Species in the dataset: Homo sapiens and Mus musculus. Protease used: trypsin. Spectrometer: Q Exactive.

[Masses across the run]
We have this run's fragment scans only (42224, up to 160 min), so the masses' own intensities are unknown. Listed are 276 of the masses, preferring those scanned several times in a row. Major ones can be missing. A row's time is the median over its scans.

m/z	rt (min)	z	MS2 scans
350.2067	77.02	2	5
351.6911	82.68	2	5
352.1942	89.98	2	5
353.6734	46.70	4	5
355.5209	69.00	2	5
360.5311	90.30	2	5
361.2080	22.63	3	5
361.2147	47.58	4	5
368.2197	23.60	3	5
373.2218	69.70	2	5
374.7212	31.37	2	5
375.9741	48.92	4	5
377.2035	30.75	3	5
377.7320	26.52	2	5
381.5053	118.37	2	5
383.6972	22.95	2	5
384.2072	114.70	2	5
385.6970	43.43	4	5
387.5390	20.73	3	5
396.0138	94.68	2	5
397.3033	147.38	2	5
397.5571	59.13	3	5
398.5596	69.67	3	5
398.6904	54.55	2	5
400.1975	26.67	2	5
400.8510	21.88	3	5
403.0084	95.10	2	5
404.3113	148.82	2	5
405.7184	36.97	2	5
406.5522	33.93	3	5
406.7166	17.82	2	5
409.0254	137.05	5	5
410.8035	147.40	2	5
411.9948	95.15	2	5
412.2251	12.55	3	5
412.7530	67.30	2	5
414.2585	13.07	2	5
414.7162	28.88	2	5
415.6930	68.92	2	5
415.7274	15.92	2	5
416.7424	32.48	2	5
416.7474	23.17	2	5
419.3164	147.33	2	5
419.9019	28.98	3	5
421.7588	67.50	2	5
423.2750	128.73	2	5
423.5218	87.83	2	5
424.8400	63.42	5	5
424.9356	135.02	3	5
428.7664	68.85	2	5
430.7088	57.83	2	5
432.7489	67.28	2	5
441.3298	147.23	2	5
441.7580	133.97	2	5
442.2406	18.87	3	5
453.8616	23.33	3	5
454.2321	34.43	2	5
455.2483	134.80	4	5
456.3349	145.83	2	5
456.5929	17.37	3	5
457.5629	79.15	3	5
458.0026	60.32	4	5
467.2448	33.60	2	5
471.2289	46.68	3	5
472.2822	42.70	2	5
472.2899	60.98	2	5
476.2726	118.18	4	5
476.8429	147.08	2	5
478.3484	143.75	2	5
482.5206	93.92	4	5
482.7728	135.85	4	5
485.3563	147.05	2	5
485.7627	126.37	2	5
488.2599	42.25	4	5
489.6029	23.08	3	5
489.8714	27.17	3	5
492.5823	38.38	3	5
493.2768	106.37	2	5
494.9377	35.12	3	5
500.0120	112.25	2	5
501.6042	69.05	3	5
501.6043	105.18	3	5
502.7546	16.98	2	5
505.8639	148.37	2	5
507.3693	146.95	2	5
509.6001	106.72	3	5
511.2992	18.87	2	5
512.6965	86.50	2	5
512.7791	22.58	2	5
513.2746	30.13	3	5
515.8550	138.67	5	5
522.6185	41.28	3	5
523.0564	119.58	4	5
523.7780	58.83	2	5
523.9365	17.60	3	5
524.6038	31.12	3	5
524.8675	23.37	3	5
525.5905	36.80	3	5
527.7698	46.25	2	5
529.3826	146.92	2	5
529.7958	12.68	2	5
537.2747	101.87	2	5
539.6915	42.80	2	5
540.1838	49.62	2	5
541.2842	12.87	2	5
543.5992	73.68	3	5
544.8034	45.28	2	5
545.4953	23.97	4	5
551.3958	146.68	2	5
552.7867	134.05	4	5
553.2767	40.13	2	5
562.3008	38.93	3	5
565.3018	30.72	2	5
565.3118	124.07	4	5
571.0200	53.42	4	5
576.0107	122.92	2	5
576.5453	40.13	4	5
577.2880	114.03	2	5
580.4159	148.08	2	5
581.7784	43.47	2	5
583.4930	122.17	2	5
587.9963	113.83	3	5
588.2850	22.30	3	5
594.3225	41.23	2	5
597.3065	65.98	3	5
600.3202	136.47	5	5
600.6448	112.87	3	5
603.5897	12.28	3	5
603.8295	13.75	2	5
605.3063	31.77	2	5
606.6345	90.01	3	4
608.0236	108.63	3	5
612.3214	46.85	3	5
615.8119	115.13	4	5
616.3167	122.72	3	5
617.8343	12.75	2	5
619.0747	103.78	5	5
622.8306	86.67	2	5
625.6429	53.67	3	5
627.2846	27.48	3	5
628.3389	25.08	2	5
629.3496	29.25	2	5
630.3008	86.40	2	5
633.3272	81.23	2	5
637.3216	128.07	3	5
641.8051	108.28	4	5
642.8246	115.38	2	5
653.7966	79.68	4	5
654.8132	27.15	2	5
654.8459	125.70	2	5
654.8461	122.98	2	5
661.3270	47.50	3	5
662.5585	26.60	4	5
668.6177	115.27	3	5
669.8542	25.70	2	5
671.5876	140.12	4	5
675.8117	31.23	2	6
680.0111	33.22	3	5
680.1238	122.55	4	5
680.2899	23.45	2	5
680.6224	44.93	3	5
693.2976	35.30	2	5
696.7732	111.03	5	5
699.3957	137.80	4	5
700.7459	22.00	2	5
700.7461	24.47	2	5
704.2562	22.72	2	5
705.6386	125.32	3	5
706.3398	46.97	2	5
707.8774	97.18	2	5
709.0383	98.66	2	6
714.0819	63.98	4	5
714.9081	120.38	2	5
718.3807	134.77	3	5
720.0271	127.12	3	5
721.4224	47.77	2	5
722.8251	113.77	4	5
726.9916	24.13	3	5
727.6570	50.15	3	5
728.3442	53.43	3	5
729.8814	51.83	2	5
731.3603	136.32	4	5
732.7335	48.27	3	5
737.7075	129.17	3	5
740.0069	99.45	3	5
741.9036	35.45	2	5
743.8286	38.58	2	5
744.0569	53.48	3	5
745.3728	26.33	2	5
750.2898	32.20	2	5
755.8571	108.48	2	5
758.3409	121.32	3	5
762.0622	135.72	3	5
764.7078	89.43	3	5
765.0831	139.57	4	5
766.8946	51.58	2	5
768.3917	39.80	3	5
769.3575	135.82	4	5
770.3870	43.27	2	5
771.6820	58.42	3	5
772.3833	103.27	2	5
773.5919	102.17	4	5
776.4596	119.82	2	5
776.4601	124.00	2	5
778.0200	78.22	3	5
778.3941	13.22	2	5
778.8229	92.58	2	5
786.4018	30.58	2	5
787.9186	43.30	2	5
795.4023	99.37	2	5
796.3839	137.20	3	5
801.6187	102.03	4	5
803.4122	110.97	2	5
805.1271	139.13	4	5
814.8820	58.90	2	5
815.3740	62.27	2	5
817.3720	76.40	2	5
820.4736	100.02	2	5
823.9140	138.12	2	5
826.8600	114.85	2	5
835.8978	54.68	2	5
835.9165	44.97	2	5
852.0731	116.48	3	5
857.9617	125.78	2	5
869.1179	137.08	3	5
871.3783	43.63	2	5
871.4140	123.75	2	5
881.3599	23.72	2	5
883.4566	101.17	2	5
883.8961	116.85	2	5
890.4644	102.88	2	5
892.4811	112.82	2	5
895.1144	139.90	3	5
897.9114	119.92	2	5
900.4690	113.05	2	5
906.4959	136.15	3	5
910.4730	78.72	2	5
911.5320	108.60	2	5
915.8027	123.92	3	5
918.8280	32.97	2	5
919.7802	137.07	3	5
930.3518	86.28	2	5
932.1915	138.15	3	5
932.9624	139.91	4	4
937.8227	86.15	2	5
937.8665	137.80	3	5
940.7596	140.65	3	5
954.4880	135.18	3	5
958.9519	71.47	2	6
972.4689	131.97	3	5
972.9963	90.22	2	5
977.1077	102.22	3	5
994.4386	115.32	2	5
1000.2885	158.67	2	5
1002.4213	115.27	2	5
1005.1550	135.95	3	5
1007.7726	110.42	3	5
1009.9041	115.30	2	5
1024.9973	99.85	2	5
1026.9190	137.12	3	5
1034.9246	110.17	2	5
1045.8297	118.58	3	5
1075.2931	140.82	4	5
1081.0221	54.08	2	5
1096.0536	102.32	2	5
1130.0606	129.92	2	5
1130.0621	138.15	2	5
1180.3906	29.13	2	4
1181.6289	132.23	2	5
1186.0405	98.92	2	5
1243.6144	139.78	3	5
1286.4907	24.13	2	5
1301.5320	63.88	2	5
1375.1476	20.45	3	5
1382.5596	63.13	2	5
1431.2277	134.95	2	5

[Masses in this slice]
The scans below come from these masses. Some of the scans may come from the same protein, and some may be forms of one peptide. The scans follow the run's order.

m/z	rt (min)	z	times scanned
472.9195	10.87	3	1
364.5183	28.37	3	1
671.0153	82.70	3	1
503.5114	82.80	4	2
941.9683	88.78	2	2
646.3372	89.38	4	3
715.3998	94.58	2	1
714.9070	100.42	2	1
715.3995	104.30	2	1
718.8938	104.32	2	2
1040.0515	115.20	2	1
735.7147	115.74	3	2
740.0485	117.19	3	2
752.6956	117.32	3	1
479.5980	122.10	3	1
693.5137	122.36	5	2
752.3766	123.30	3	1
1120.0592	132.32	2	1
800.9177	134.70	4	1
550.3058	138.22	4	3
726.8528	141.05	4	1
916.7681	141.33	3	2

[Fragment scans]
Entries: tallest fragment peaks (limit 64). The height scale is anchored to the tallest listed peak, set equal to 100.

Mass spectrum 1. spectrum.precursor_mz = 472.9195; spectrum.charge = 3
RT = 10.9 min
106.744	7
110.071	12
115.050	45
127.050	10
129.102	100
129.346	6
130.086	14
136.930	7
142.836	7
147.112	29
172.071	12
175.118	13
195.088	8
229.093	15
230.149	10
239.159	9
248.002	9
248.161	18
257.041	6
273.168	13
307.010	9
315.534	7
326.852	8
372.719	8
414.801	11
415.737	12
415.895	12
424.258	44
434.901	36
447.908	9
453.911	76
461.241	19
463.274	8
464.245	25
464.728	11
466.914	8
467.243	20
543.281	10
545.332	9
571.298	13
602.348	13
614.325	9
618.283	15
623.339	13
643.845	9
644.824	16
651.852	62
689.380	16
Ranking:
* GGGGNEKKSGPTVTK (99%)
From: Probable ATP-dependent RNA helicase DDX46 (DDX46, Q7L014)
Explained peaks: 115.050 -> b2, 129.102 -> y1-H2O, 130.086 -> y1-NH3, 147.112 -> y1, 172.071 -> b3, 229.093 -> b4, 230.149 -> y2-H2O, 248.161 -> y2, 273.168 -> y5^2+, 415.895 -> y12^3+, 434.901 -> y13^3+, 453.911 -> y14^3+, 466.914 -> precursor-H2O^3+, 467.243 -> precursor-NH3^3+, 545.332 -> y5, 602.348 -> y6, 623.339 -> y12^2+, 651.852 -> y13^2+, 689.380 -> y7

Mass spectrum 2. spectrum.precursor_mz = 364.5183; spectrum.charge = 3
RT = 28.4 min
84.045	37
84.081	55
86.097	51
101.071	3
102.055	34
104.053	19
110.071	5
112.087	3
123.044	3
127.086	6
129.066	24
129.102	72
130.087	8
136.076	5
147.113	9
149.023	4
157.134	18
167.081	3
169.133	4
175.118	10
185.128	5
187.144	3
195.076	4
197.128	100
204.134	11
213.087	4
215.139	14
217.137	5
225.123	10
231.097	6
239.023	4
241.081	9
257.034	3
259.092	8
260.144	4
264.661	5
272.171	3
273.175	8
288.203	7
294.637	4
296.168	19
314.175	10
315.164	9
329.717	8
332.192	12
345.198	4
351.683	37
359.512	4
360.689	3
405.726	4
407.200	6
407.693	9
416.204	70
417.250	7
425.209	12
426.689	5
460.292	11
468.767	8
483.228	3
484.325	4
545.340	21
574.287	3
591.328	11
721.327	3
Ranking:
* EIEEMKQGK (99%)
From: Probable ATP-dependent RNA helicase DDX46 (DDX46, Q7L014)
Explained peaks: 84.045 -> E-H2O immonium, 84.081 -> K-NH3 immonium, 86.097 -> L/I immonium, 101.071 -> Q immonium, 102.055 -> a1, 104.053 -> M immonium, 129.102 -> y1-H2O, 130.087 -> y1-NH3, 147.113 -> y1, 204.134 -> y2, 215.139 -> a2, 225.123 -> b2-H2O, 296.168 -> y5^2+, 315.164 -> y3-NH3, 332.192 -> y3, 351.683 -> y6-H2O^2+, 360.689 -> y6^2+, 416.204 -> y7-H2O^2+, 425.209 -> y7^2+, 460.292 -> y4, 591.328 -> y5

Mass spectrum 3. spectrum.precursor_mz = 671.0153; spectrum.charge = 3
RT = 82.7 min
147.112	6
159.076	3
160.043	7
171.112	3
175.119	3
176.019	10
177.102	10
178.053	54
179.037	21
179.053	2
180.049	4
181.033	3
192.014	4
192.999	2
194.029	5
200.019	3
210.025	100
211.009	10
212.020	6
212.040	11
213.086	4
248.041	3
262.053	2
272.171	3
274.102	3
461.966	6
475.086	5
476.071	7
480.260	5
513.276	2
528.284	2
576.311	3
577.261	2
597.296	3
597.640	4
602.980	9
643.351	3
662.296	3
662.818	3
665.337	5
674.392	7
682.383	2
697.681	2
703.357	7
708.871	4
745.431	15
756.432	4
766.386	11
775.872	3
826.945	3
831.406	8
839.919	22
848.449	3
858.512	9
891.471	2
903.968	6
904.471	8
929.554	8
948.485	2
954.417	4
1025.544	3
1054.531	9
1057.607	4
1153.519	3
Ranking:
* GFKFDETEQALANERKK (99%)
From: Probable ATP-dependent RNA helicase DDX46 (DDX46, Q7L014)
Explained peaks: 147.112 -> y1, 177.102 -> a2, 480.260 -> b4, 528.284 -> int(NERK), 577.261 -> b10^2+, 602.980 -> y15^3+, 665.337 -> precursor-NH3^3+, 674.392 -> y5, 708.871 -> y12^2+, 745.431 -> y6, 766.386 -> y13^2+, 831.406 -> y14-NH3^2+, 839.919 -> y14^2+, 858.512 -> y7, 903.968 -> y15^2+, 904.471 -> y15^2+ M+1, 929.554 -> y8, 954.417 -> b8, 1057.607 -> y9, 1153.519 -> b10

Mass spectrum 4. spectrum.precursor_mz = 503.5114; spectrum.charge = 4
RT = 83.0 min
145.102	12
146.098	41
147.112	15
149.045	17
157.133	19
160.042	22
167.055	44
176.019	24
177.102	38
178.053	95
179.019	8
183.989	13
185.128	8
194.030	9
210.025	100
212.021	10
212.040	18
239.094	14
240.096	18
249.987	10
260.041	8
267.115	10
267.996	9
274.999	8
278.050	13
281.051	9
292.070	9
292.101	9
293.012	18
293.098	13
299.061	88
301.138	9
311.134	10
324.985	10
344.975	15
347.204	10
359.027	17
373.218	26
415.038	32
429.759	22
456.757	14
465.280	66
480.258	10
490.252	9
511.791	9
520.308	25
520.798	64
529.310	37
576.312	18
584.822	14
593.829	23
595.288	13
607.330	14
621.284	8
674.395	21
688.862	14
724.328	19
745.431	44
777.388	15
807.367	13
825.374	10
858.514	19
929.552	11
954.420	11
The same neutral mass as scan 3, at another charge and at about the same time. Shared peaks include scan 3's b4, b8, y1, y5, y6, y7 and y8.
Ranking:
* GFKFDETEQALANERKK (99%)
From: Probable ATP-dependent RNA helicase DDX46 (DDX46, Q7L014)
Explained peaks: 147.112 -> y1, 177.102 -> a2, 373.218 -> y6^2+, 429.759 -> y7^2+, 465.280 -> y8^2+, 480.258 -> b4, 520.308 -> y9-H2O^2+, 520.798 -> y9-NH3^2+, 529.310 -> y9^2+, 584.822 -> y10-H2O^2+, 593.829 -> y10^2+, 595.288 -> b5, 674.395 -> y5, 724.328 -> b6, 745.431 -> y6, 807.367 -> b7-H2O, 825.374 -> b7, 858.514 -> y7, 929.552 -> y8, 954.420 -> b8

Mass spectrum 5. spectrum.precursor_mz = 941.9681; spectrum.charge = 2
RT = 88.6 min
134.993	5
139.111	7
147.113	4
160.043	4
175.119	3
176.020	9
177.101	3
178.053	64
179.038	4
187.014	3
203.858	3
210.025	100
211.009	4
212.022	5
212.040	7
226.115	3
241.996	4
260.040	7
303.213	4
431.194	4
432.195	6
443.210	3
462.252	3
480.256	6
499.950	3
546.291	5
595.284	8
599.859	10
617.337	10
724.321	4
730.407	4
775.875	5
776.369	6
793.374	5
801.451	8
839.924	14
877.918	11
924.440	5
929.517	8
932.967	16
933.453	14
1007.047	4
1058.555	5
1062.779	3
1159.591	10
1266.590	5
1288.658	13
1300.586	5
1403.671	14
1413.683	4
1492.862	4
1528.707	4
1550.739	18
Relative to scan 4, the neutral mass is about 128.09 Da lighter. The peaks in common include scan 4's b4, b5, b6 and y1. Moved by the same mass: scan 4's y5 to 546.291 (y4 here), y6 to 617.337 (y5 here), y7 to 730.407 (y6 here), y8 to 801.451 (y7 here).
Ranking:
* GFKFDETEQALANERK (99%)
From: Probable ATP-dependent RNA helicase DDX46 (DDX46, Q7L014)
Explained peaks: 147.113 -> y1, 177.101 -> a2, 303.213 -> y2, 462.252 -> b4-H2O, 480.256 -> b4, 546.291 -> y4, 595.284 -> b5, 617.337 -> y5, 724.321 -> b6, 730.407 -> y6, 775.875 -> y13^2+, 801.451 -> y7, 839.924 -> y14^2+, 929.517 -> y8, 932.967 -> precursor-H2O^2+, 933.453 -> precursor-NH3^2+, 1058.555 -> y9, 1159.591 -> y10, 1266.590 -> b11, 1288.658 -> y11, 1403.671 -> y12, 1550.739 -> y13

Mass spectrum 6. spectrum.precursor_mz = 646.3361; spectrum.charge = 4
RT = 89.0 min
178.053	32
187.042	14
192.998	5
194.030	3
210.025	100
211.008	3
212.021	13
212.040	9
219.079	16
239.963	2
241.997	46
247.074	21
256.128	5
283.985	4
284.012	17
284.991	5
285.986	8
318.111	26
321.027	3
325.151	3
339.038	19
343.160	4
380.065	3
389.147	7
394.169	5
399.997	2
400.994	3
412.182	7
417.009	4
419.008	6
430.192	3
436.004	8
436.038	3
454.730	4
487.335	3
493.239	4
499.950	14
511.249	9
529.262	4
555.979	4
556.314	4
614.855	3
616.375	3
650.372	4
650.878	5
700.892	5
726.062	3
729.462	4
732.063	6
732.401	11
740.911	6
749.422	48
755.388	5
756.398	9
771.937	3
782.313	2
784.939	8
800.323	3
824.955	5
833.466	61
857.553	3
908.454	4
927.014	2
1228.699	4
Ranking:
* DMAAPGTSSVPAPTAGNAEKLEIAKR (99%)
From: Probable ATP-dependent RNA helicase DDX46 (DDX46, Q7L014)
Explained peaks: 219.079 -> a2, 247.074 -> b2, 256.128 -> int(PGT), 318.111 -> b3, 343.160 -> int(PGTS), 389.147 -> b4, 430.192 -> int(PGTSS), 487.335 -> y4, 499.950 -> y14^3+, 529.262 -> int(PGTSSV), 555.979 -> y16^3+, 556.314 -> y16^3+ M+1, 614.855 -> y11^2+, 616.375 -> y5, 650.372 -> y12^2+, 650.878 -> y12^2+ M+1, 700.892 -> y13^2+, 729.462 -> y6, 732.063 -> y22^3+, 732.401 -> y22^3+ M+1, 740.911 -> y14-NH3^2+, 749.422 -> y14^2+, 784.939 -> y15^2+, 800.323 -> b9-H2O, 824.955 -> y16-NH3^2+, 833.466 -> y16^2+, 857.553 -> y7, 1228.699 -> y11

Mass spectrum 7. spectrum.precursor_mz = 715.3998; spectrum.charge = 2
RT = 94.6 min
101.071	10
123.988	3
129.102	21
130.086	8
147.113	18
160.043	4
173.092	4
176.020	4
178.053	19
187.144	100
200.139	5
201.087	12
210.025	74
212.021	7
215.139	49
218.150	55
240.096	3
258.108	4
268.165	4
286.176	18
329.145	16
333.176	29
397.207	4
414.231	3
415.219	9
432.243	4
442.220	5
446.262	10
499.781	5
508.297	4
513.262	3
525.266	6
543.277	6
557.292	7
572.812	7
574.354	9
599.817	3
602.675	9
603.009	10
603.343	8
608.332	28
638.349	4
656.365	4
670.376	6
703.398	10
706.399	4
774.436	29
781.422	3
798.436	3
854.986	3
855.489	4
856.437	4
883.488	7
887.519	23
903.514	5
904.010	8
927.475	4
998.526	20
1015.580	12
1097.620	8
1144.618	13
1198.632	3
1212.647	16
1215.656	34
Ranking:
* TIAEQLAEKIN[Deamidated]AK (99%)
From: Probable ATP-dependent RNA helicase DDX46 (DDX46, Q7L014)
Explained peaks: 101.071 -> Q immonium, 129.102 -> y1-H2O, 130.086 -> y1-NH3, 147.113 -> y1, 173.092 -> int(AE-CO), 187.144 -> a2, 200.139 -> y2-H2O, 201.087 -> int(AE), 215.139 -> b2, 218.150 -> y2, 240.096 -> int(EQ-H2O), 258.108 -> int(EQ), 268.165 -> b3-H2O, 286.176 -> b3, 329.145 -> int(AEQ), 333.176 -> y3, 397.207 -> b4-H2O, 415.219 -> b4, 446.262 -> y4, 499.781 -> y9-NH3^2+, 508.297 -> y9^2+, 525.266 -> b5-H2O, 543.277 -> b5, 572.812 -> y10^2+, 574.354 -> y5, 599.817 -> y11-NH3^2+, 608.332 -> y11^2+, 638.349 -> b6-H2O, 656.365 -> b6, 703.398 -> y6, 706.399 -> precursor-H2O^2+, 774.436 -> y7, 856.437 -> b8, 887.519 -> y8, 1015.580 -> y9, 1097.620 -> b10, 1144.618 -> y10, 1198.632 -> y11-NH3, 1212.647 -> b11, 1215.656 -> y11

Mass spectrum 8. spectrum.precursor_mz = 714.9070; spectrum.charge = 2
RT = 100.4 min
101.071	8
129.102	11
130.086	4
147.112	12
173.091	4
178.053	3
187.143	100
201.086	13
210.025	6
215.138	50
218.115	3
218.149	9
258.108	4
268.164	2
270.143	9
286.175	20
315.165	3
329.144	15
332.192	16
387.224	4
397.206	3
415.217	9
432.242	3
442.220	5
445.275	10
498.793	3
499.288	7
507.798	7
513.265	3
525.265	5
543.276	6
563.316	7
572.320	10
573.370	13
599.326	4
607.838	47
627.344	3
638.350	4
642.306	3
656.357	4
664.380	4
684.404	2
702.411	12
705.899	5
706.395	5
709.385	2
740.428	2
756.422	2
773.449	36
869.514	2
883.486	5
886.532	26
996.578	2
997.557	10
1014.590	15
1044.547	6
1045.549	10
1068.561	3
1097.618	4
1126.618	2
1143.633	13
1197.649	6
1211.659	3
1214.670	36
Relative to scan 7, this peptide measures about 0.99 Da lighter. Shared peaks include scan 7's b2, b3, b4, b5, b6, b10, y1 and y2. Moved by the same mass: that scan's b11 to 1211.659, y3 to 332.192, y4 to 445.275, y5 to 573.370, y6 to 702.411.
Ranking:
* TIAEQLAEKINAK (99%)
From: Probable ATP-dependent RNA helicase DDX46 (DDX46, Q7L014)
Explained peaks: 101.071 -> Q immonium, 129.102 -> y1-H2O, 130.086 -> y1-NH3, 147.112 -> y1, 173.091 -> int(AE-CO), 187.143 -> a2, 201.086 -> int(AE), 215.138 -> b2, 218.149 -> y2, 258.108 -> int(EQ), 268.164 -> b3-H2O, 286.175 -> b3, 315.165 -> y3-NH3, 329.144 -> int(AEQ), 332.192 -> y3, 387.224 -> y7^2+, 397.206 -> b4-H2O, 415.217 -> b4, 445.275 -> y4, 498.793 -> y9-H2O^2+, 499.288 -> y9-NH3^2+, 507.798 -> y9^2+, 525.265 -> b5-H2O, 543.276 -> b5, 563.316 -> y10-H2O^2+, 572.320 -> y10^2+, 573.370 -> y5, 599.326 -> y11-NH3^2+, 607.838 -> y11^2+, 638.350 -> b6-H2O, 656.357 -> b6, 664.380 -> y12^2+, 684.404 -> y6-H2O, 702.411 -> y6, 705.899 -> precursor-H2O^2+, 706.395 -> precursor-NH3^2+, 709.385 -> b7-H2O, 756.422 -> y7-NH3, 773.449 -> y7, 869.514 -> y8-NH3, 886.532 -> y8, 996.578 -> y9-H2O, 997.557 -> y9-NH3, 1014.590 -> y9, 1097.618 -> b10, 1143.633 -> y10, 1197.649 -> y11-NH3, 1211.659 -> b11, 1214.670 -> y11

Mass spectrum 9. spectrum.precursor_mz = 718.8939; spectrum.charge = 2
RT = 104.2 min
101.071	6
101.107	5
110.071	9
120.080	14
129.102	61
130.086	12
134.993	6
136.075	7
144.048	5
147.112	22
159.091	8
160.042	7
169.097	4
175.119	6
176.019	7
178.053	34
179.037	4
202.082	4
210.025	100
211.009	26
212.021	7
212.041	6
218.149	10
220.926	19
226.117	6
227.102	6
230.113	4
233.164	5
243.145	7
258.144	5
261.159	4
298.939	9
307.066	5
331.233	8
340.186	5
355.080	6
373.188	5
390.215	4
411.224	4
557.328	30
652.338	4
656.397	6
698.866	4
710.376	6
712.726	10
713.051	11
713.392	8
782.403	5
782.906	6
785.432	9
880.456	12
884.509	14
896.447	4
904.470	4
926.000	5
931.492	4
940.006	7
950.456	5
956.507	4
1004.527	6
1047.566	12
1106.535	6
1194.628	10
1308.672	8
Ranking:
* KNFYVEVPELAK (99%)
From: Probable ATP-dependent RNA helicase DDX46 (DDX46, Q7L014)
Explained peaks: 101.107 -> a1, 120.080 -> F immonium, 129.102 -> y1-H2O, 130.086 -> y1-NH3, 136.075 -> Y immonium, 147.112 -> y1, 218.149 -> y2, 226.117 -> b2-NH3, 243.145 -> b2, 331.233 -> y3, 340.186 -> int(PEL), 373.188 -> b3-NH3, 390.215 -> b3, 411.224 -> int(PELA), 557.328 -> y5, 652.338 -> b5, 656.397 -> y6, 710.376 -> precursor-NH3^2+, 785.432 -> y7, 880.456 -> b7, 884.509 -> y8, 1047.566 -> y9, 1106.535 -> b9, 1194.628 -> y10, 1308.672 -> y11

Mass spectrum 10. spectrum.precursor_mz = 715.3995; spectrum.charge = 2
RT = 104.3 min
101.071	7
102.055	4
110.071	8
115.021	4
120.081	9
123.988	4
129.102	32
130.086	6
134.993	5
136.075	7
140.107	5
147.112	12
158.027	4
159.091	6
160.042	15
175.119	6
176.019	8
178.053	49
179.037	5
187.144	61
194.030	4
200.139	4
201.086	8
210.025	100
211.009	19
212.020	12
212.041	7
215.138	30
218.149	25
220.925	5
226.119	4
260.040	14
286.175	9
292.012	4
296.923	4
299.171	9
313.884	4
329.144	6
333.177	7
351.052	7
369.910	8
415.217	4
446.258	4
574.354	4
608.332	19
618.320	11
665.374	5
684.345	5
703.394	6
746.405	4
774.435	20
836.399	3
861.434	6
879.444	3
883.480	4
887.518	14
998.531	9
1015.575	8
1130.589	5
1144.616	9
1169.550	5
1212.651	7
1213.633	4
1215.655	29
The same precursor as scan 7, but 10 min later. The peaks in common include that scan's y5, y6, y7, y8, y9, y10, y11 and y11^2+.
Ranking:
* TIAEQLAEKIN[Deamidated]AK (99%)
From: Probable ATP-dependent RNA helicase DDX46 (DDX46, Q7L014)
Explained peaks: 101.071 -> Q immonium, 102.055 -> E immonium, 129.102 -> y1-H2O, 130.086 -> y1-NH3, 147.112 -> y1, 187.144 -> a2, 200.139 -> y2-H2O, 215.138 -> b2, 218.149 -> y2, 286.175 -> b3, 329.144 -> int(AEQ), 333.177 -> y3, 415.217 -> b4, 446.258 -> y4, 574.354 -> y5, 608.332 -> y11^2+, 703.394 -> y6, 774.435 -> y7, 887.518 -> y8, 1015.575 -> y9, 1144.616 -> y10, 1212.651 -> b11, 1215.655 -> y11

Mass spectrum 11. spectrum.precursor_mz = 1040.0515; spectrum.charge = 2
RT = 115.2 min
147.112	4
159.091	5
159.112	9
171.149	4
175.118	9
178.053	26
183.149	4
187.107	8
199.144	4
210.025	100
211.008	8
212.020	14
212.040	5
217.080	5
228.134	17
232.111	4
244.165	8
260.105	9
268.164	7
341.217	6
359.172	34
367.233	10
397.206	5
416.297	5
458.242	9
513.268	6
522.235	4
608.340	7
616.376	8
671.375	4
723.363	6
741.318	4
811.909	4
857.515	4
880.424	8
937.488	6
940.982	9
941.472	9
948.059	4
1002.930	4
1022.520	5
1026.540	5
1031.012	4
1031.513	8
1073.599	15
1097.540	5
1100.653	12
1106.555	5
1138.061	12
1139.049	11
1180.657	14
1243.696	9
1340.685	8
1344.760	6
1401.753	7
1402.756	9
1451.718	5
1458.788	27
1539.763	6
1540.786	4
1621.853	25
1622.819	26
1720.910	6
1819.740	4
Ranking:
* VVC[Carbamidomethyl]VYGGTGISEQIAELKR (99%)
From: Probable ATP-dependent RNA helicase DDX46 (DDX46, Q7L014)
Explained peaks: 171.149 -> a2, 175.118 -> y1, 199.144 -> b2, 359.172 -> b3, 416.297 -> y3, 458.242 -> b4, 522.235 -> int(VC[Carbamidomethyl]VY), 616.376 -> y5, 857.515 -> y7, 940.982 -> y17^2+, 1073.599 -> y9, 1243.696 -> y11, 1344.760 -> y12, 1401.753 -> y13, 1402.756 -> y13 M+1, 1458.788 -> y14, 1621.853 -> y15, 1720.910 -> y16

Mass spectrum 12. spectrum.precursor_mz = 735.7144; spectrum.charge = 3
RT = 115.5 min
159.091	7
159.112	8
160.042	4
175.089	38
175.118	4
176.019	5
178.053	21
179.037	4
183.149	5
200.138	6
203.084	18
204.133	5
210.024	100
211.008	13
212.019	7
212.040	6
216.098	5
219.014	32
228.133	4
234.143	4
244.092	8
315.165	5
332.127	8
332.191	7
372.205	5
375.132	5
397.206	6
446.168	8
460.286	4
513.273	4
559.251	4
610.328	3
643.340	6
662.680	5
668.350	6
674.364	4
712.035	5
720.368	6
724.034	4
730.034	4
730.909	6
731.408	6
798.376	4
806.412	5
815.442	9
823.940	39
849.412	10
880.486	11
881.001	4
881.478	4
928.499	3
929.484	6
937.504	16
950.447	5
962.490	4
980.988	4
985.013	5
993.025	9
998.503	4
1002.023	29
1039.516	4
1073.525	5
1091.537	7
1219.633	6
Relative to scan 2, the neutral mass is about 1113.59 Da heavier. Recurring here: that scan's y2, y3 and y4.
Ranking:
* AMENIGELKKEIEEMKQGK (99%)
From: Probable ATP-dependent RNA helicase DDX46 (DDX46, Q7L014)
Explained peaks: 175.089 -> a2, 200.138 -> int(NI-CO), 203.084 -> b2, 204.133 -> y2, 216.098 -> int(EN-CO), 228.133 -> int(NI), 244.092 -> int(EN), 315.165 -> y3-NH3, 332.127 -> b3, 332.191 -> y3, 375.132 -> int(MEN), 446.168 -> b4, 460.286 -> y4, 559.251 -> b5, 668.350 -> y17^3+, 674.364 -> y11^2+, 712.035 -> y18^3+, 720.368 -> y6, 730.034 -> precursor-NH3^3+, 730.909 -> y12^2+, 731.408 -> y12^2+ M+1, 823.940 -> y14^2+, 849.412 -> y7, 880.486 -> y15^2+, 928.499 -> y16-H2O^2+, 937.504 -> y16^2+, 962.490 -> y8, 993.025 -> y17-H2O^2+, 1002.023 -> y17^2+, 1073.525 -> y9-H2O, 1091.537 -> y9, 1219.633 -> y10

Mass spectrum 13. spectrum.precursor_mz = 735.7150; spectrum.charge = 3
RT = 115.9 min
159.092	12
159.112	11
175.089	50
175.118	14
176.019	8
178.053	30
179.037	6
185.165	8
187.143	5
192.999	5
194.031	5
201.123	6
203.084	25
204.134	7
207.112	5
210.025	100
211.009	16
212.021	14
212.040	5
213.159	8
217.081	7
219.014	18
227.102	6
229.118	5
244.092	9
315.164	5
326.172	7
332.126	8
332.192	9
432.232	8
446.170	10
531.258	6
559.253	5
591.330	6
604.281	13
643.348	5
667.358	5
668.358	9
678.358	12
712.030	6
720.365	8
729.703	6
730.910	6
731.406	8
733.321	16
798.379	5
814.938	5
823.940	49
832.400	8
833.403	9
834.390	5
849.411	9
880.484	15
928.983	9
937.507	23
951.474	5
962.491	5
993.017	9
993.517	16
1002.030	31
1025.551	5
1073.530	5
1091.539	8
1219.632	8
Same precursor as scan 12 and at about the same time. Recurring here: that scan's y9, y10, y12^2+, y14^2+, y15^2+, y16^2+, y17^2+ and y18^3+.
Ranking:
* AMENIGELKKEIEEMKQGK (99%)
From: Probable ATP-dependent RNA helicase DDX46 (DDX46, Q7L014)
Explained peaks: 175.089 -> a2, 203.084 -> b2, 204.134 -> y2, 244.092 -> int(EN), 315.164 -> y3-NH3, 332.126 -> b3, 332.192 -> y3, 446.170 -> b4, 531.258 -> a5, 559.253 -> b5, 591.330 -> y5, 712.030 -> y18^3+, 720.365 -> y6, 729.703 -> precursor-H2O^3+, 730.910 -> y12^2+, 731.406 -> y12^2+ M+1, 814.938 -> y14-H2O^2+, 823.940 -> y14^2+, 849.411 -> y7, 880.484 -> y15^2+, 928.983 -> y16-NH3^2+, 937.507 -> y16^2+, 962.491 -> y8, 993.017 -> y17-H2O^2+, 993.517 -> y17-NH3^2+, 1002.030 -> y17^2+, 1073.530 -> y9-H2O, 1091.539 -> y9, 1219.632 -> y10

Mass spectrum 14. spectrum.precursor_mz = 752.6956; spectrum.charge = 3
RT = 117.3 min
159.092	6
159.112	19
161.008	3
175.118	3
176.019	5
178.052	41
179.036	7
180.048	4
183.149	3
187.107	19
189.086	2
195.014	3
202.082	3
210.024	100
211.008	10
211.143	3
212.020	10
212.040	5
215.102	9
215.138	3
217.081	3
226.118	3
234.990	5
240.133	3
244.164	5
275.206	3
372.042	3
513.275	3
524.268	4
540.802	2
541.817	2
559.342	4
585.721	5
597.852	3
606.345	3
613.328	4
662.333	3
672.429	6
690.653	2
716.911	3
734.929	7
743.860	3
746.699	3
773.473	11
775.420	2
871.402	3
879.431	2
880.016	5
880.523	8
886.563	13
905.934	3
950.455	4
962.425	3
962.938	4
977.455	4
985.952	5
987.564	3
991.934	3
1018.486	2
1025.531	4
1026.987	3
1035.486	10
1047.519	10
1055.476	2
Ranking:
* SVVC[Carbamidomethyl]SDVEQQVIVIEEEKK + a calcium ion in place of two protons (+37.947 Da) (site open) (40%)
* none of these (60%)
From: Probable ATP-dependent RNA helicase DDX46 (DDX46, Q7L014), if the peptide is right
Explained peaks: 159.112 -> a2, 187.107 -> b2, 275.206 -> y2, 662.333 -> y5, 775.420 -> y6, 905.934 -> y15^2+, 985.952 -> y16^2+, 987.564 -> y8, 1035.486 -> y17^2+, 1055.476 -> b18^2+

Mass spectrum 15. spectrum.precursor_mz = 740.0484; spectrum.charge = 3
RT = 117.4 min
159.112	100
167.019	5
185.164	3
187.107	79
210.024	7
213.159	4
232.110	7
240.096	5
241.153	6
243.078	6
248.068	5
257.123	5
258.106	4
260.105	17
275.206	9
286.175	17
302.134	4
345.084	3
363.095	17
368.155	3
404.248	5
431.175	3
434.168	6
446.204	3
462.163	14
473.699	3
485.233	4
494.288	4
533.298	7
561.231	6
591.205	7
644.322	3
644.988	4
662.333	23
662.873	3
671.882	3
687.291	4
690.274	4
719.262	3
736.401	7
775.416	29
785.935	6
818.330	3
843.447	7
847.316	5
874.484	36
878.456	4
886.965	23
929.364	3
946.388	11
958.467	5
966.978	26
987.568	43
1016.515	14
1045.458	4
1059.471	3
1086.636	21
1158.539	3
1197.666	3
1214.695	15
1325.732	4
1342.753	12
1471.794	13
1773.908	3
Ranking:
* SVVC[Carbamidomethyl]SDVEQQVIVIEEEKK (99%)
From: Probable ATP-dependent RNA helicase DDX46 (DDX46, Q7L014)
Explained peaks: 159.112 -> a2, 185.164 -> int(VI-CO), 187.107 -> b2, 213.159 -> int(VI), 232.110 -> int(VC[Carbamidomethyl]-CO), 240.096 -> int(EQ-H2O), 248.068 -> int(C[Carbamidomethyl]S), 257.123 -> int(QQ), 258.106 -> int(EQ), 260.105 -> int(VC[Carbamidomethyl]), 275.206 -> y2, 286.175 -> b3, 302.134 -> int(SDV), 345.084 -> int(C[Carbamidomethyl]SD-H2O), 363.095 -> int(C[Carbamidomethyl]SD), 404.248 -> y3, 431.175 -> int(SDVE), 446.204 -> b4, 462.163 -> int(VC[Carbamidomethyl]SD), 485.233 -> int(VEQQ), 494.288 -> y8^2+, 644.322 -> y5-H2O, 644.988 -> y16^3+, 662.333 -> y5, 662.873 -> y11-H2O^2+, 671.882 -> y11^2+, 736.401 -> y12^2+, 775.416 -> y6, 785.935 -> y13^2+, 843.447 -> y14^2+, 874.484 -> y7, 878.456 -> y15-NH3^2+, 886.965 -> y15^2+, 958.467 -> y16-NH3^2+, 966.978 -> y16^2+, 987.568 -> y8, 1016.515 -> y17^2+, 1086.636 -> y9, 1197.666 -> y10-NH3, 1214.695 -> y10, 1325.732 -> y11-NH3, 1342.753 -> y11, 1471.794 -> y12

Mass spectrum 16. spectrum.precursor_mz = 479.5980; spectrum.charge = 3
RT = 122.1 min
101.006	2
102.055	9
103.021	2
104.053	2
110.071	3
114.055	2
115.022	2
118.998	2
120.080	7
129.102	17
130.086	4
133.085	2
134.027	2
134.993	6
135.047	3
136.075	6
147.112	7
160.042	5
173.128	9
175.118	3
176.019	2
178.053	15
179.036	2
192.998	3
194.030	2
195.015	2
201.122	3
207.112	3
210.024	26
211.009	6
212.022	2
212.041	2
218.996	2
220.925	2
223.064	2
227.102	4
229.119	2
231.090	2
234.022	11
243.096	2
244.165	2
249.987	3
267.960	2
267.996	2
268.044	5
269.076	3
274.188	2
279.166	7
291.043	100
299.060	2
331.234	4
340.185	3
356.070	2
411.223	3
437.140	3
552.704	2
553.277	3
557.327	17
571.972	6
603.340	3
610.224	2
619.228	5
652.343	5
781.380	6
The same neutral mass as scan 9, in a different charge state, but 18 min later. Shared peaks include scan 9's b5, y1, y3 and y5.
Ranking:
* KNFYVEVPELAK (99%)
From: Probable ATP-dependent RNA helicase DDX46 (DDX46, Q7L014)
Explained peaks: 102.055 -> E immonium, 120.080 -> F immonium, 129.102 -> y1-H2O, 130.086 -> y1-NH3, 136.075 -> Y immonium, 147.112 -> y1, 201.122 -> y2-NH3, 279.166 -> y5^2+, 331.234 -> y3, 553.277 -> b4, 557.327 -> y5, 652.343 -> b5, 781.380 -> b6

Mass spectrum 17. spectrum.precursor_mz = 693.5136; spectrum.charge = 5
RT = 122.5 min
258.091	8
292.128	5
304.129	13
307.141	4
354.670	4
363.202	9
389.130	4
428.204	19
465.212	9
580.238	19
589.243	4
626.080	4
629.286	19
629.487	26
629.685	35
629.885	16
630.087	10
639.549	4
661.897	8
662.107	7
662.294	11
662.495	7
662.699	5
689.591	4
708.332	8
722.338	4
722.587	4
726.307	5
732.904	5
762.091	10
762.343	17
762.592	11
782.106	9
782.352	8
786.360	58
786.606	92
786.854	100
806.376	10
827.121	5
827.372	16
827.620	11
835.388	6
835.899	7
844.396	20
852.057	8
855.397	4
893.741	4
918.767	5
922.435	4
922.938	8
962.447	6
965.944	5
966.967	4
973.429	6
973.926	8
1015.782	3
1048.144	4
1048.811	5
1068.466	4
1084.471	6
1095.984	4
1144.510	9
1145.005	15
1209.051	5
Ranking:
* ASYPC[Carbamidomethyl]MSLHGGIDQYDRDSIINDFKN[Deamidated]GTC[Carbamidomethyl]K (90%)
From: Probable ATP-dependent RNA helicase DDX46 (DDX46, Q7L014)
Explained peaks: 304.129 -> b3-H2O, 307.141 -> y2, 354.670 -> y6^2+, 428.204 -> y7^2+, 465.212 -> y4, 580.238 -> y5, 629.286 -> y27^5+, 629.487 -> y27^5+ M+1, 629.685 -> y27^5+ M+2, 629.885 -> y27^5+ M+3, 661.897 -> y28^5+, 708.332 -> y6, 806.376 -> y21^3+, 852.057 -> y22^3+, 855.397 -> y7, 918.767 -> y24^3+, 962.447 -> y25^3+, 1015.782 -> y26^3+, 1048.144 -> y27^3+, 1084.471 -> y9, 1209.051 -> y21^2+

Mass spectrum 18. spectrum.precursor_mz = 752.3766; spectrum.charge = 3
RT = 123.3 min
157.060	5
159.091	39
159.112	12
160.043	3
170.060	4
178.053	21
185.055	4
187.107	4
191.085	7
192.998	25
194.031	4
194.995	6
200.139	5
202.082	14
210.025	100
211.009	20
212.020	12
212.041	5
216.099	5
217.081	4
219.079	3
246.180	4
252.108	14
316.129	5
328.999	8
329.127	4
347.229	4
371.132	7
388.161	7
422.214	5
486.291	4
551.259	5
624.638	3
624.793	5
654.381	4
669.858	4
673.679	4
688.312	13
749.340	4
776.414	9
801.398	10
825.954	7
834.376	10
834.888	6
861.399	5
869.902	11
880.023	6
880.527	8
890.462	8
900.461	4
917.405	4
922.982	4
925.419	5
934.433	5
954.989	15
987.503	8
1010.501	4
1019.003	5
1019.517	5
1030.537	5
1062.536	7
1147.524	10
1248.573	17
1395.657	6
Ranking:
* MSQEEVNVFRLEM[Oxidation]EGITVK (99%)
From: Probable ATP-dependent RNA helicase DDX46 (DDX46, Q7L014)
Explained peaks: 191.085 -> a2, 219.079 -> b2, 246.180 -> y2, 329.127 -> b3-H2O, 347.229 -> y3, 669.858 -> y11^2+, 776.414 -> y13^2+, 825.954 -> y14^2+, 869.902 -> b14^2+, 890.462 -> y15^2+, 917.405 -> b8, 954.989 -> y16^2+, 1010.501 -> y17-NH3^2+, 1019.003 -> y17^2+, 1030.537 -> y18-CH4SO^2+, 1062.536 -> y18^2+

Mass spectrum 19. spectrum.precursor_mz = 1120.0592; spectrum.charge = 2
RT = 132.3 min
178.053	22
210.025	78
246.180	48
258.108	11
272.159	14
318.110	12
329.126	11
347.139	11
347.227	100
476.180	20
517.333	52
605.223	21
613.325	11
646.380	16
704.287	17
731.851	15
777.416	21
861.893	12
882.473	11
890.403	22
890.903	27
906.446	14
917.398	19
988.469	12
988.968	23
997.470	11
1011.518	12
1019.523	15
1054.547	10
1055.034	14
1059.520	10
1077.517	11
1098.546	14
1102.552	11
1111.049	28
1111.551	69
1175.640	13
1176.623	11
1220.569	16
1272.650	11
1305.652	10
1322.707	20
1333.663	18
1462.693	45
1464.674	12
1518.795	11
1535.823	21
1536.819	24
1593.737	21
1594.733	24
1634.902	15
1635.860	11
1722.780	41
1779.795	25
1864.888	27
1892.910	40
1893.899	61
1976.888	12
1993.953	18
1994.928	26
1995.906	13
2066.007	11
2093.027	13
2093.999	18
Relative to scan 18, this peptide measures about 16.00 Da lighter. Shared peaks include scan 18's b8, y2 and y3. Moved by the same mass, divided by the ion's charge: scan 18's b14^2+ to 861.893, y15^2+ to 882.473, y18^2+ to 1054.547.
Ranking:
* MSQEEVNVFRLEMEGITVK (99%)
From: Probable ATP-dependent RNA helicase DDX46 (DDX46, Q7L014)
Explained peaks: 246.180 -> y2, 258.108 -> int(QE), 272.159 -> int(GIT), 318.110 -> int(MEG), 329.126 -> b3-H2O, 347.139 -> b3, 347.227 -> y3, 476.180 -> b4, 517.333 -> y5, 605.223 -> b5, 646.380 -> y6, 704.287 -> b6, 731.851 -> b12^2+, 777.416 -> y7, 861.893 -> b14^2+, 882.473 -> y15^2+, 890.403 -> b15^2+, 890.903 -> b15^2+ M+1, 906.446 -> y8, 917.398 -> b8, 988.469 -> b17-H2O^2+, 988.968 -> b17-NH3^2+, 997.470 -> b17^2+, 1054.547 -> y18^2+, 1111.049 -> precursor-H2O^2+, 1111.551 -> precursor-NH3^2+, 1175.640 -> y10, 1220.569 -> b10, 1305.652 -> a11, 1322.707 -> y11, 1333.663 -> b11, 1462.693 -> b12, 1518.795 -> y13-NH3, 1535.823 -> y13, 1536.819 -> y13 M+1, 1593.737 -> b13, 1594.733 -> b13 M+1, 1634.902 -> y14, 1722.780 -> b14, 1779.795 -> b15, 1864.888 -> a16, 1892.910 -> b16, 1893.899 -> b16 M+1, 1976.888 -> b17-NH3, 1993.953 -> b17, 2093.027 -> b18

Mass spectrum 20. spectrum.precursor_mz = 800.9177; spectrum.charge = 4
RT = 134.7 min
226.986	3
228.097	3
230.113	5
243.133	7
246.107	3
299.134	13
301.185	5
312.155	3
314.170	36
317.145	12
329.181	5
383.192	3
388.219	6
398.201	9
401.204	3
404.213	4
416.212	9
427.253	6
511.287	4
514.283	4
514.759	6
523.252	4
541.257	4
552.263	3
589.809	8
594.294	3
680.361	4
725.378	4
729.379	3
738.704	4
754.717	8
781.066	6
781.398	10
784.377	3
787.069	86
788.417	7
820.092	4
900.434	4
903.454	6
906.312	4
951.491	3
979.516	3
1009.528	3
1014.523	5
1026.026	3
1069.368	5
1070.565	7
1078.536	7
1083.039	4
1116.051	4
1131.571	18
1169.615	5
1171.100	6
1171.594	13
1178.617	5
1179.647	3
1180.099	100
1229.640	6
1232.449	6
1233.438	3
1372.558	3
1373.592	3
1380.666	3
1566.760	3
Ranking:
* ALELSGTAVPPDLEKLWSDFKDQQKAEGK (90%)
From: Probable ATP-dependent RNA helicase DDX46 (DDX46, Q7L014)
Explained peaks: 228.097 -> int(SGT-H2O), 230.113 -> int(GTA), 243.133 -> int(LE), 246.107 -> int(SGT), 314.170 -> b3, 317.145 -> int(SGTA), 329.181 -> int(KAE), 404.213 -> y4, 427.253 -> b4, 514.283 -> b5, 552.263 -> int(PPDLE), 589.809 -> y10^2+, 680.361 -> int(PPDLEK), 725.378 -> b8-H2O, 754.717 -> y19^3+, 787.069 -> y20^3+, 788.417 -> y7, 820.092 -> y21^3+, 903.454 -> y8, 1014.523 -> y9-NH3, 1083.039 -> y18^2+, 1131.571 -> y19^2+, 1171.100 -> y20-H2O^2+, 1171.594 -> y20-NH3^2+, 1178.617 -> y10, 1180.099 -> y20^2+, 1229.640 -> y21^2+, 1380.666 -> y12, 1566.760 -> y13

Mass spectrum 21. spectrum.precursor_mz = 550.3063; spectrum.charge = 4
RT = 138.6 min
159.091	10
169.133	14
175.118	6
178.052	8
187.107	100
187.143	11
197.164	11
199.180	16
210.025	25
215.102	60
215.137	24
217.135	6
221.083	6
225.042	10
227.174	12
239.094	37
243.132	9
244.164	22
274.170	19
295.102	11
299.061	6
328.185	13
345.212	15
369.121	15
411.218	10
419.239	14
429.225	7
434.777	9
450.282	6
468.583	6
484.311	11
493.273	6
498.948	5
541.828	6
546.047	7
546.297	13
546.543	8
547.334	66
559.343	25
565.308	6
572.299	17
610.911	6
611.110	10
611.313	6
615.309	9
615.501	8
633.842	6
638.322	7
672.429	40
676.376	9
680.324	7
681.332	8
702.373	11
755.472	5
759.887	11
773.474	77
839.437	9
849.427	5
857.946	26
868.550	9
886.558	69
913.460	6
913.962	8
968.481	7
Ranking:
* KLLEPVDHGKIEYEPFRK (99%)
From: Probable ATP-dependent RNA helicase DDX46 (DDX46, Q7L014)
Explained peaks: 169.133 -> b3-H2O^2+, 274.170 -> y4^2+, 411.218 -> y6-H2O^2+, 450.282 -> y3, 468.583 -> y11^3+, 484.311 -> b4, 546.047 -> precursor-NH3^4+, 546.297 -> precursor-NH3^4+ M+1, 546.543 -> precursor-NH3^4+ M+2, 547.334 -> y4, 572.299 -> y14^3+, 615.309 -> y15^3+, 633.842 -> y10^2+, 676.376 -> y5, 702.373 -> y11^2+, 759.887 -> y12^2+, 839.437 -> y6, 849.427 -> y14-NH3^2+, 857.946 -> y14^2+, 913.460 -> y15-H2O^2+, 913.962 -> y15-NH3^2+, 968.481 -> y7

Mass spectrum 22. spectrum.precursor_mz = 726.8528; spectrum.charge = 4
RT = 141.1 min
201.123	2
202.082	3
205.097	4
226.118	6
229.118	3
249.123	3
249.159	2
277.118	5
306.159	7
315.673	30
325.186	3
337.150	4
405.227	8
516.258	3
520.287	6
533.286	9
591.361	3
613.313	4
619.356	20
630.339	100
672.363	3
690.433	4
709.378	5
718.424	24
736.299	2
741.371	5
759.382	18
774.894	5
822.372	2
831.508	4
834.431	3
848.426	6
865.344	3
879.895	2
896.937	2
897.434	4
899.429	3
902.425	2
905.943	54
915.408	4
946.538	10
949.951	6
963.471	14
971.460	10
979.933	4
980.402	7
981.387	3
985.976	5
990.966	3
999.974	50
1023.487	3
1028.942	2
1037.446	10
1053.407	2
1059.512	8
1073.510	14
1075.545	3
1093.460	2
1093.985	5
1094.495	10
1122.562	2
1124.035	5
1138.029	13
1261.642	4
Ranking:
* RVTYVVLDEADRMFDMGFEPQVMR (99%)
From: Probable ATP-dependent RNA helicase DDX46 (DDX46, Q7L014)
Explained peaks: 201.123 -> int(VT), 205.097 -> int(GF), 226.118 -> int(PQ), 229.118 -> int(LD), 249.123 -> int(FE-CO), 277.118 -> int(FE), 306.159 -> y2, 315.673 -> y5^2+, 325.186 -> int(PQV), 405.227 -> y3, 516.258 -> y4-NH3, 520.287 -> b4, 533.286 -> y4, 591.361 -> a5, 613.313 -> y5-NH3, 619.356 -> b5, 630.339 -> y5, 690.433 -> a6, 709.378 -> b12^2+, 718.424 -> b6, 741.371 -> y6-H2O, 759.382 -> y6, 774.894 -> b13^2+, 822.372 -> y13^2+, 831.508 -> b7, 848.426 -> b14^2+, 879.895 -> y14^2+, 896.937 -> b15-H2O^2+, 897.434 -> b15-NH3^2+, 905.943 -> b15^2+, 915.408 -> y15^2+, 946.538 -> b8, 963.471 -> y8, 971.460 -> b16^2+, 979.933 -> y16^2+, 990.966 -> b17-H2O^2+, 999.974 -> b17^2+, 1037.446 -> y17^2+, 1073.510 -> b18^2+, 1093.985 -> y18^2+, 1094.495 -> y18^2+ M+1, 1138.029 -> b19^2+, 1261.642 -> b11

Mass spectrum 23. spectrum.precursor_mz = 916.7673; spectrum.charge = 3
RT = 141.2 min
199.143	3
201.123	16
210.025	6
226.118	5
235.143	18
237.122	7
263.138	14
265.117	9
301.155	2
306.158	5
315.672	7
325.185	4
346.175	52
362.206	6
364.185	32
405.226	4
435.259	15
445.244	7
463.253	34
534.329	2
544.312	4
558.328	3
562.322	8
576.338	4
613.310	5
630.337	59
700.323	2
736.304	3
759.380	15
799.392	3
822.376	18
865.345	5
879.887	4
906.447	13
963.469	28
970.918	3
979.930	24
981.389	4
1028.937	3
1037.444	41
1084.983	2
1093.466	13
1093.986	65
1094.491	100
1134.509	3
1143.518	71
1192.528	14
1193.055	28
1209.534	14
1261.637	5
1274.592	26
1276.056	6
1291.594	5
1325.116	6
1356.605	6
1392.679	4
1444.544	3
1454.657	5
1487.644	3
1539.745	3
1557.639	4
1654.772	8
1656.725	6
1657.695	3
Relative to scan 22, the neutral mass is about 156.10 Da lighter. Shared peaks include scan 22's y5^2+, y6, y8, y13^2+, y14^2+, y16^2+, y17^2+ and y18^2+. Moved by the same mass: that scan's b4 to 364.185 (b3 here), b5 to 463.253 (b4 here), b6 to 562.322 (b5 here).
Ranking:
* VTYVVLDEADRMFDMGFEPQVMR (99%)
From: Probable ATP-dependent RNA helicase DDX46 (DDX46, Q7L014)
Explained peaks: 199.143 -> int(VV), 201.123 -> b2, 226.118 -> int(PQ), 235.143 -> int(YV-CO), 237.122 -> int(TY-CO), 263.138 -> int(YV), 265.117 -> int(TY), 306.158 -> y2, 315.672 -> y5^2+, 325.185 -> int(PQV), 346.175 -> b3-H2O, 362.206 -> int(YVV), 364.185 -> b3, 405.226 -> y3, 435.259 -> a4, 445.244 -> b4-H2O, 463.253 -> b4, 534.329 -> a5, 544.312 -> b5-H2O, 562.322 -> b5, 613.310 -> y5-NH3, 630.337 -> y5, 759.380 -> y6, 822.376 -> y13^2+, 879.887 -> y14^2+, 906.447 -> y7, 963.469 -> y8, 970.918 -> y16-H2O^2+, 979.930 -> y16^2+, 1028.937 -> y17-NH3^2+, 1037.444 -> y17^2+, 1084.983 -> y18-H2O^2+, 1093.986 -> y18^2+, 1094.491 -> y18^2+ M+1, 1134.509 -> y19-H2O^2+, 1143.518 -> y19^2+, 1193.055 -> y20^2+, 1209.534 -> y10, 1261.637 -> b11, 1274.592 -> y21^2+, 1325.116 -> y22^2+, 1356.605 -> y11, 1392.679 -> b12, 1487.644 -> y12, 1539.745 -> b13, 1654.772 -> b14

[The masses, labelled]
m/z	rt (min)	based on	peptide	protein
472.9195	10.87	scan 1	GGGGNEKKSGPTVTK	DDX46
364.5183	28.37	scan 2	EIEEMKQGK	DDX46
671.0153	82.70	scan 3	GFKFDETEQALANERKK	DDX46
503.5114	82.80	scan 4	GFKFDETEQALANERKK	DDX46
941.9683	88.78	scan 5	GFKFDETEQALANERK	DDX46
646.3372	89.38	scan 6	DMAAPGTSSVPAPTAGNAEKLEIAKR	DDX46
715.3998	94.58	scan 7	TIAEQLAEKIN[Deamidated]AK	DDX46
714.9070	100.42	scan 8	TIAEQLAEKINAK	DDX46
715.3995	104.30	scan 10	TIAEQLAEKIN[Deamidated]AK	DDX46
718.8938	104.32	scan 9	KNFYVEVPELAK	DDX46
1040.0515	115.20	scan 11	VVC[Carbamidomethyl]VYGGTGISEQIAELKR	DDX46
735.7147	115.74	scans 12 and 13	AMENIGELKKEIEEMKQGK	DDX46
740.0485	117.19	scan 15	SVVC[Carbamidomethyl]SDVEQQVIVIEEEKK	DDX46
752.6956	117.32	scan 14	SVVC[Carbamidomethyl]SDVEQQVIVIEEEKK plus a calcium ion in place of two protons (+37.947 Da), site not determined (only a guess)	DDX46, if the peptide is right
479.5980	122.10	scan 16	KNFYVEVPELAK	DDX46
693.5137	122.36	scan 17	ASYPC[Carbamidomethyl]MSLHGGIDQYDRDSIINDFKN[Deamidated]GTC[Carbamidomethyl]K	DDX46
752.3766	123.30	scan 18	MSQEEVNVFRLEM[Oxidation]EGITVK	DDX46
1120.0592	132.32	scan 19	MSQEEVNVFRLEMEGITVK	DDX46
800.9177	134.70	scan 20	ALELSGTAVPPDLEKLWSDFKDQQKAEGK	DDX46
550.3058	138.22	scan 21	KLLEPVDHGKIEYEPFRK	DDX46
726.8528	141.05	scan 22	RVTYVVLDEADRMFDMGFEPQVMR	DDX46
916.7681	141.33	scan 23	VTYVVLDEADRMFDMGFEPQVMR	DDX46

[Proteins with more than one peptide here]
- Scans 1, 2, 3, 4, 5, 6, 7, 8, 9, 10, 11, 12, 13, 15, 16, 17, 18, 19, 20, 21, 22 and 23: 16 peptides of Probable ATP-dependent RNA helicase DDX46 (DDX46, Q7L014). These scans cover residues 178-196, 249-263, 316-363, 476-494, 522-545, 587-605, 642-671, 737-765, 777-793, 829-854 and 895-907 of its 1031 residues. Scan 14 may belong here too.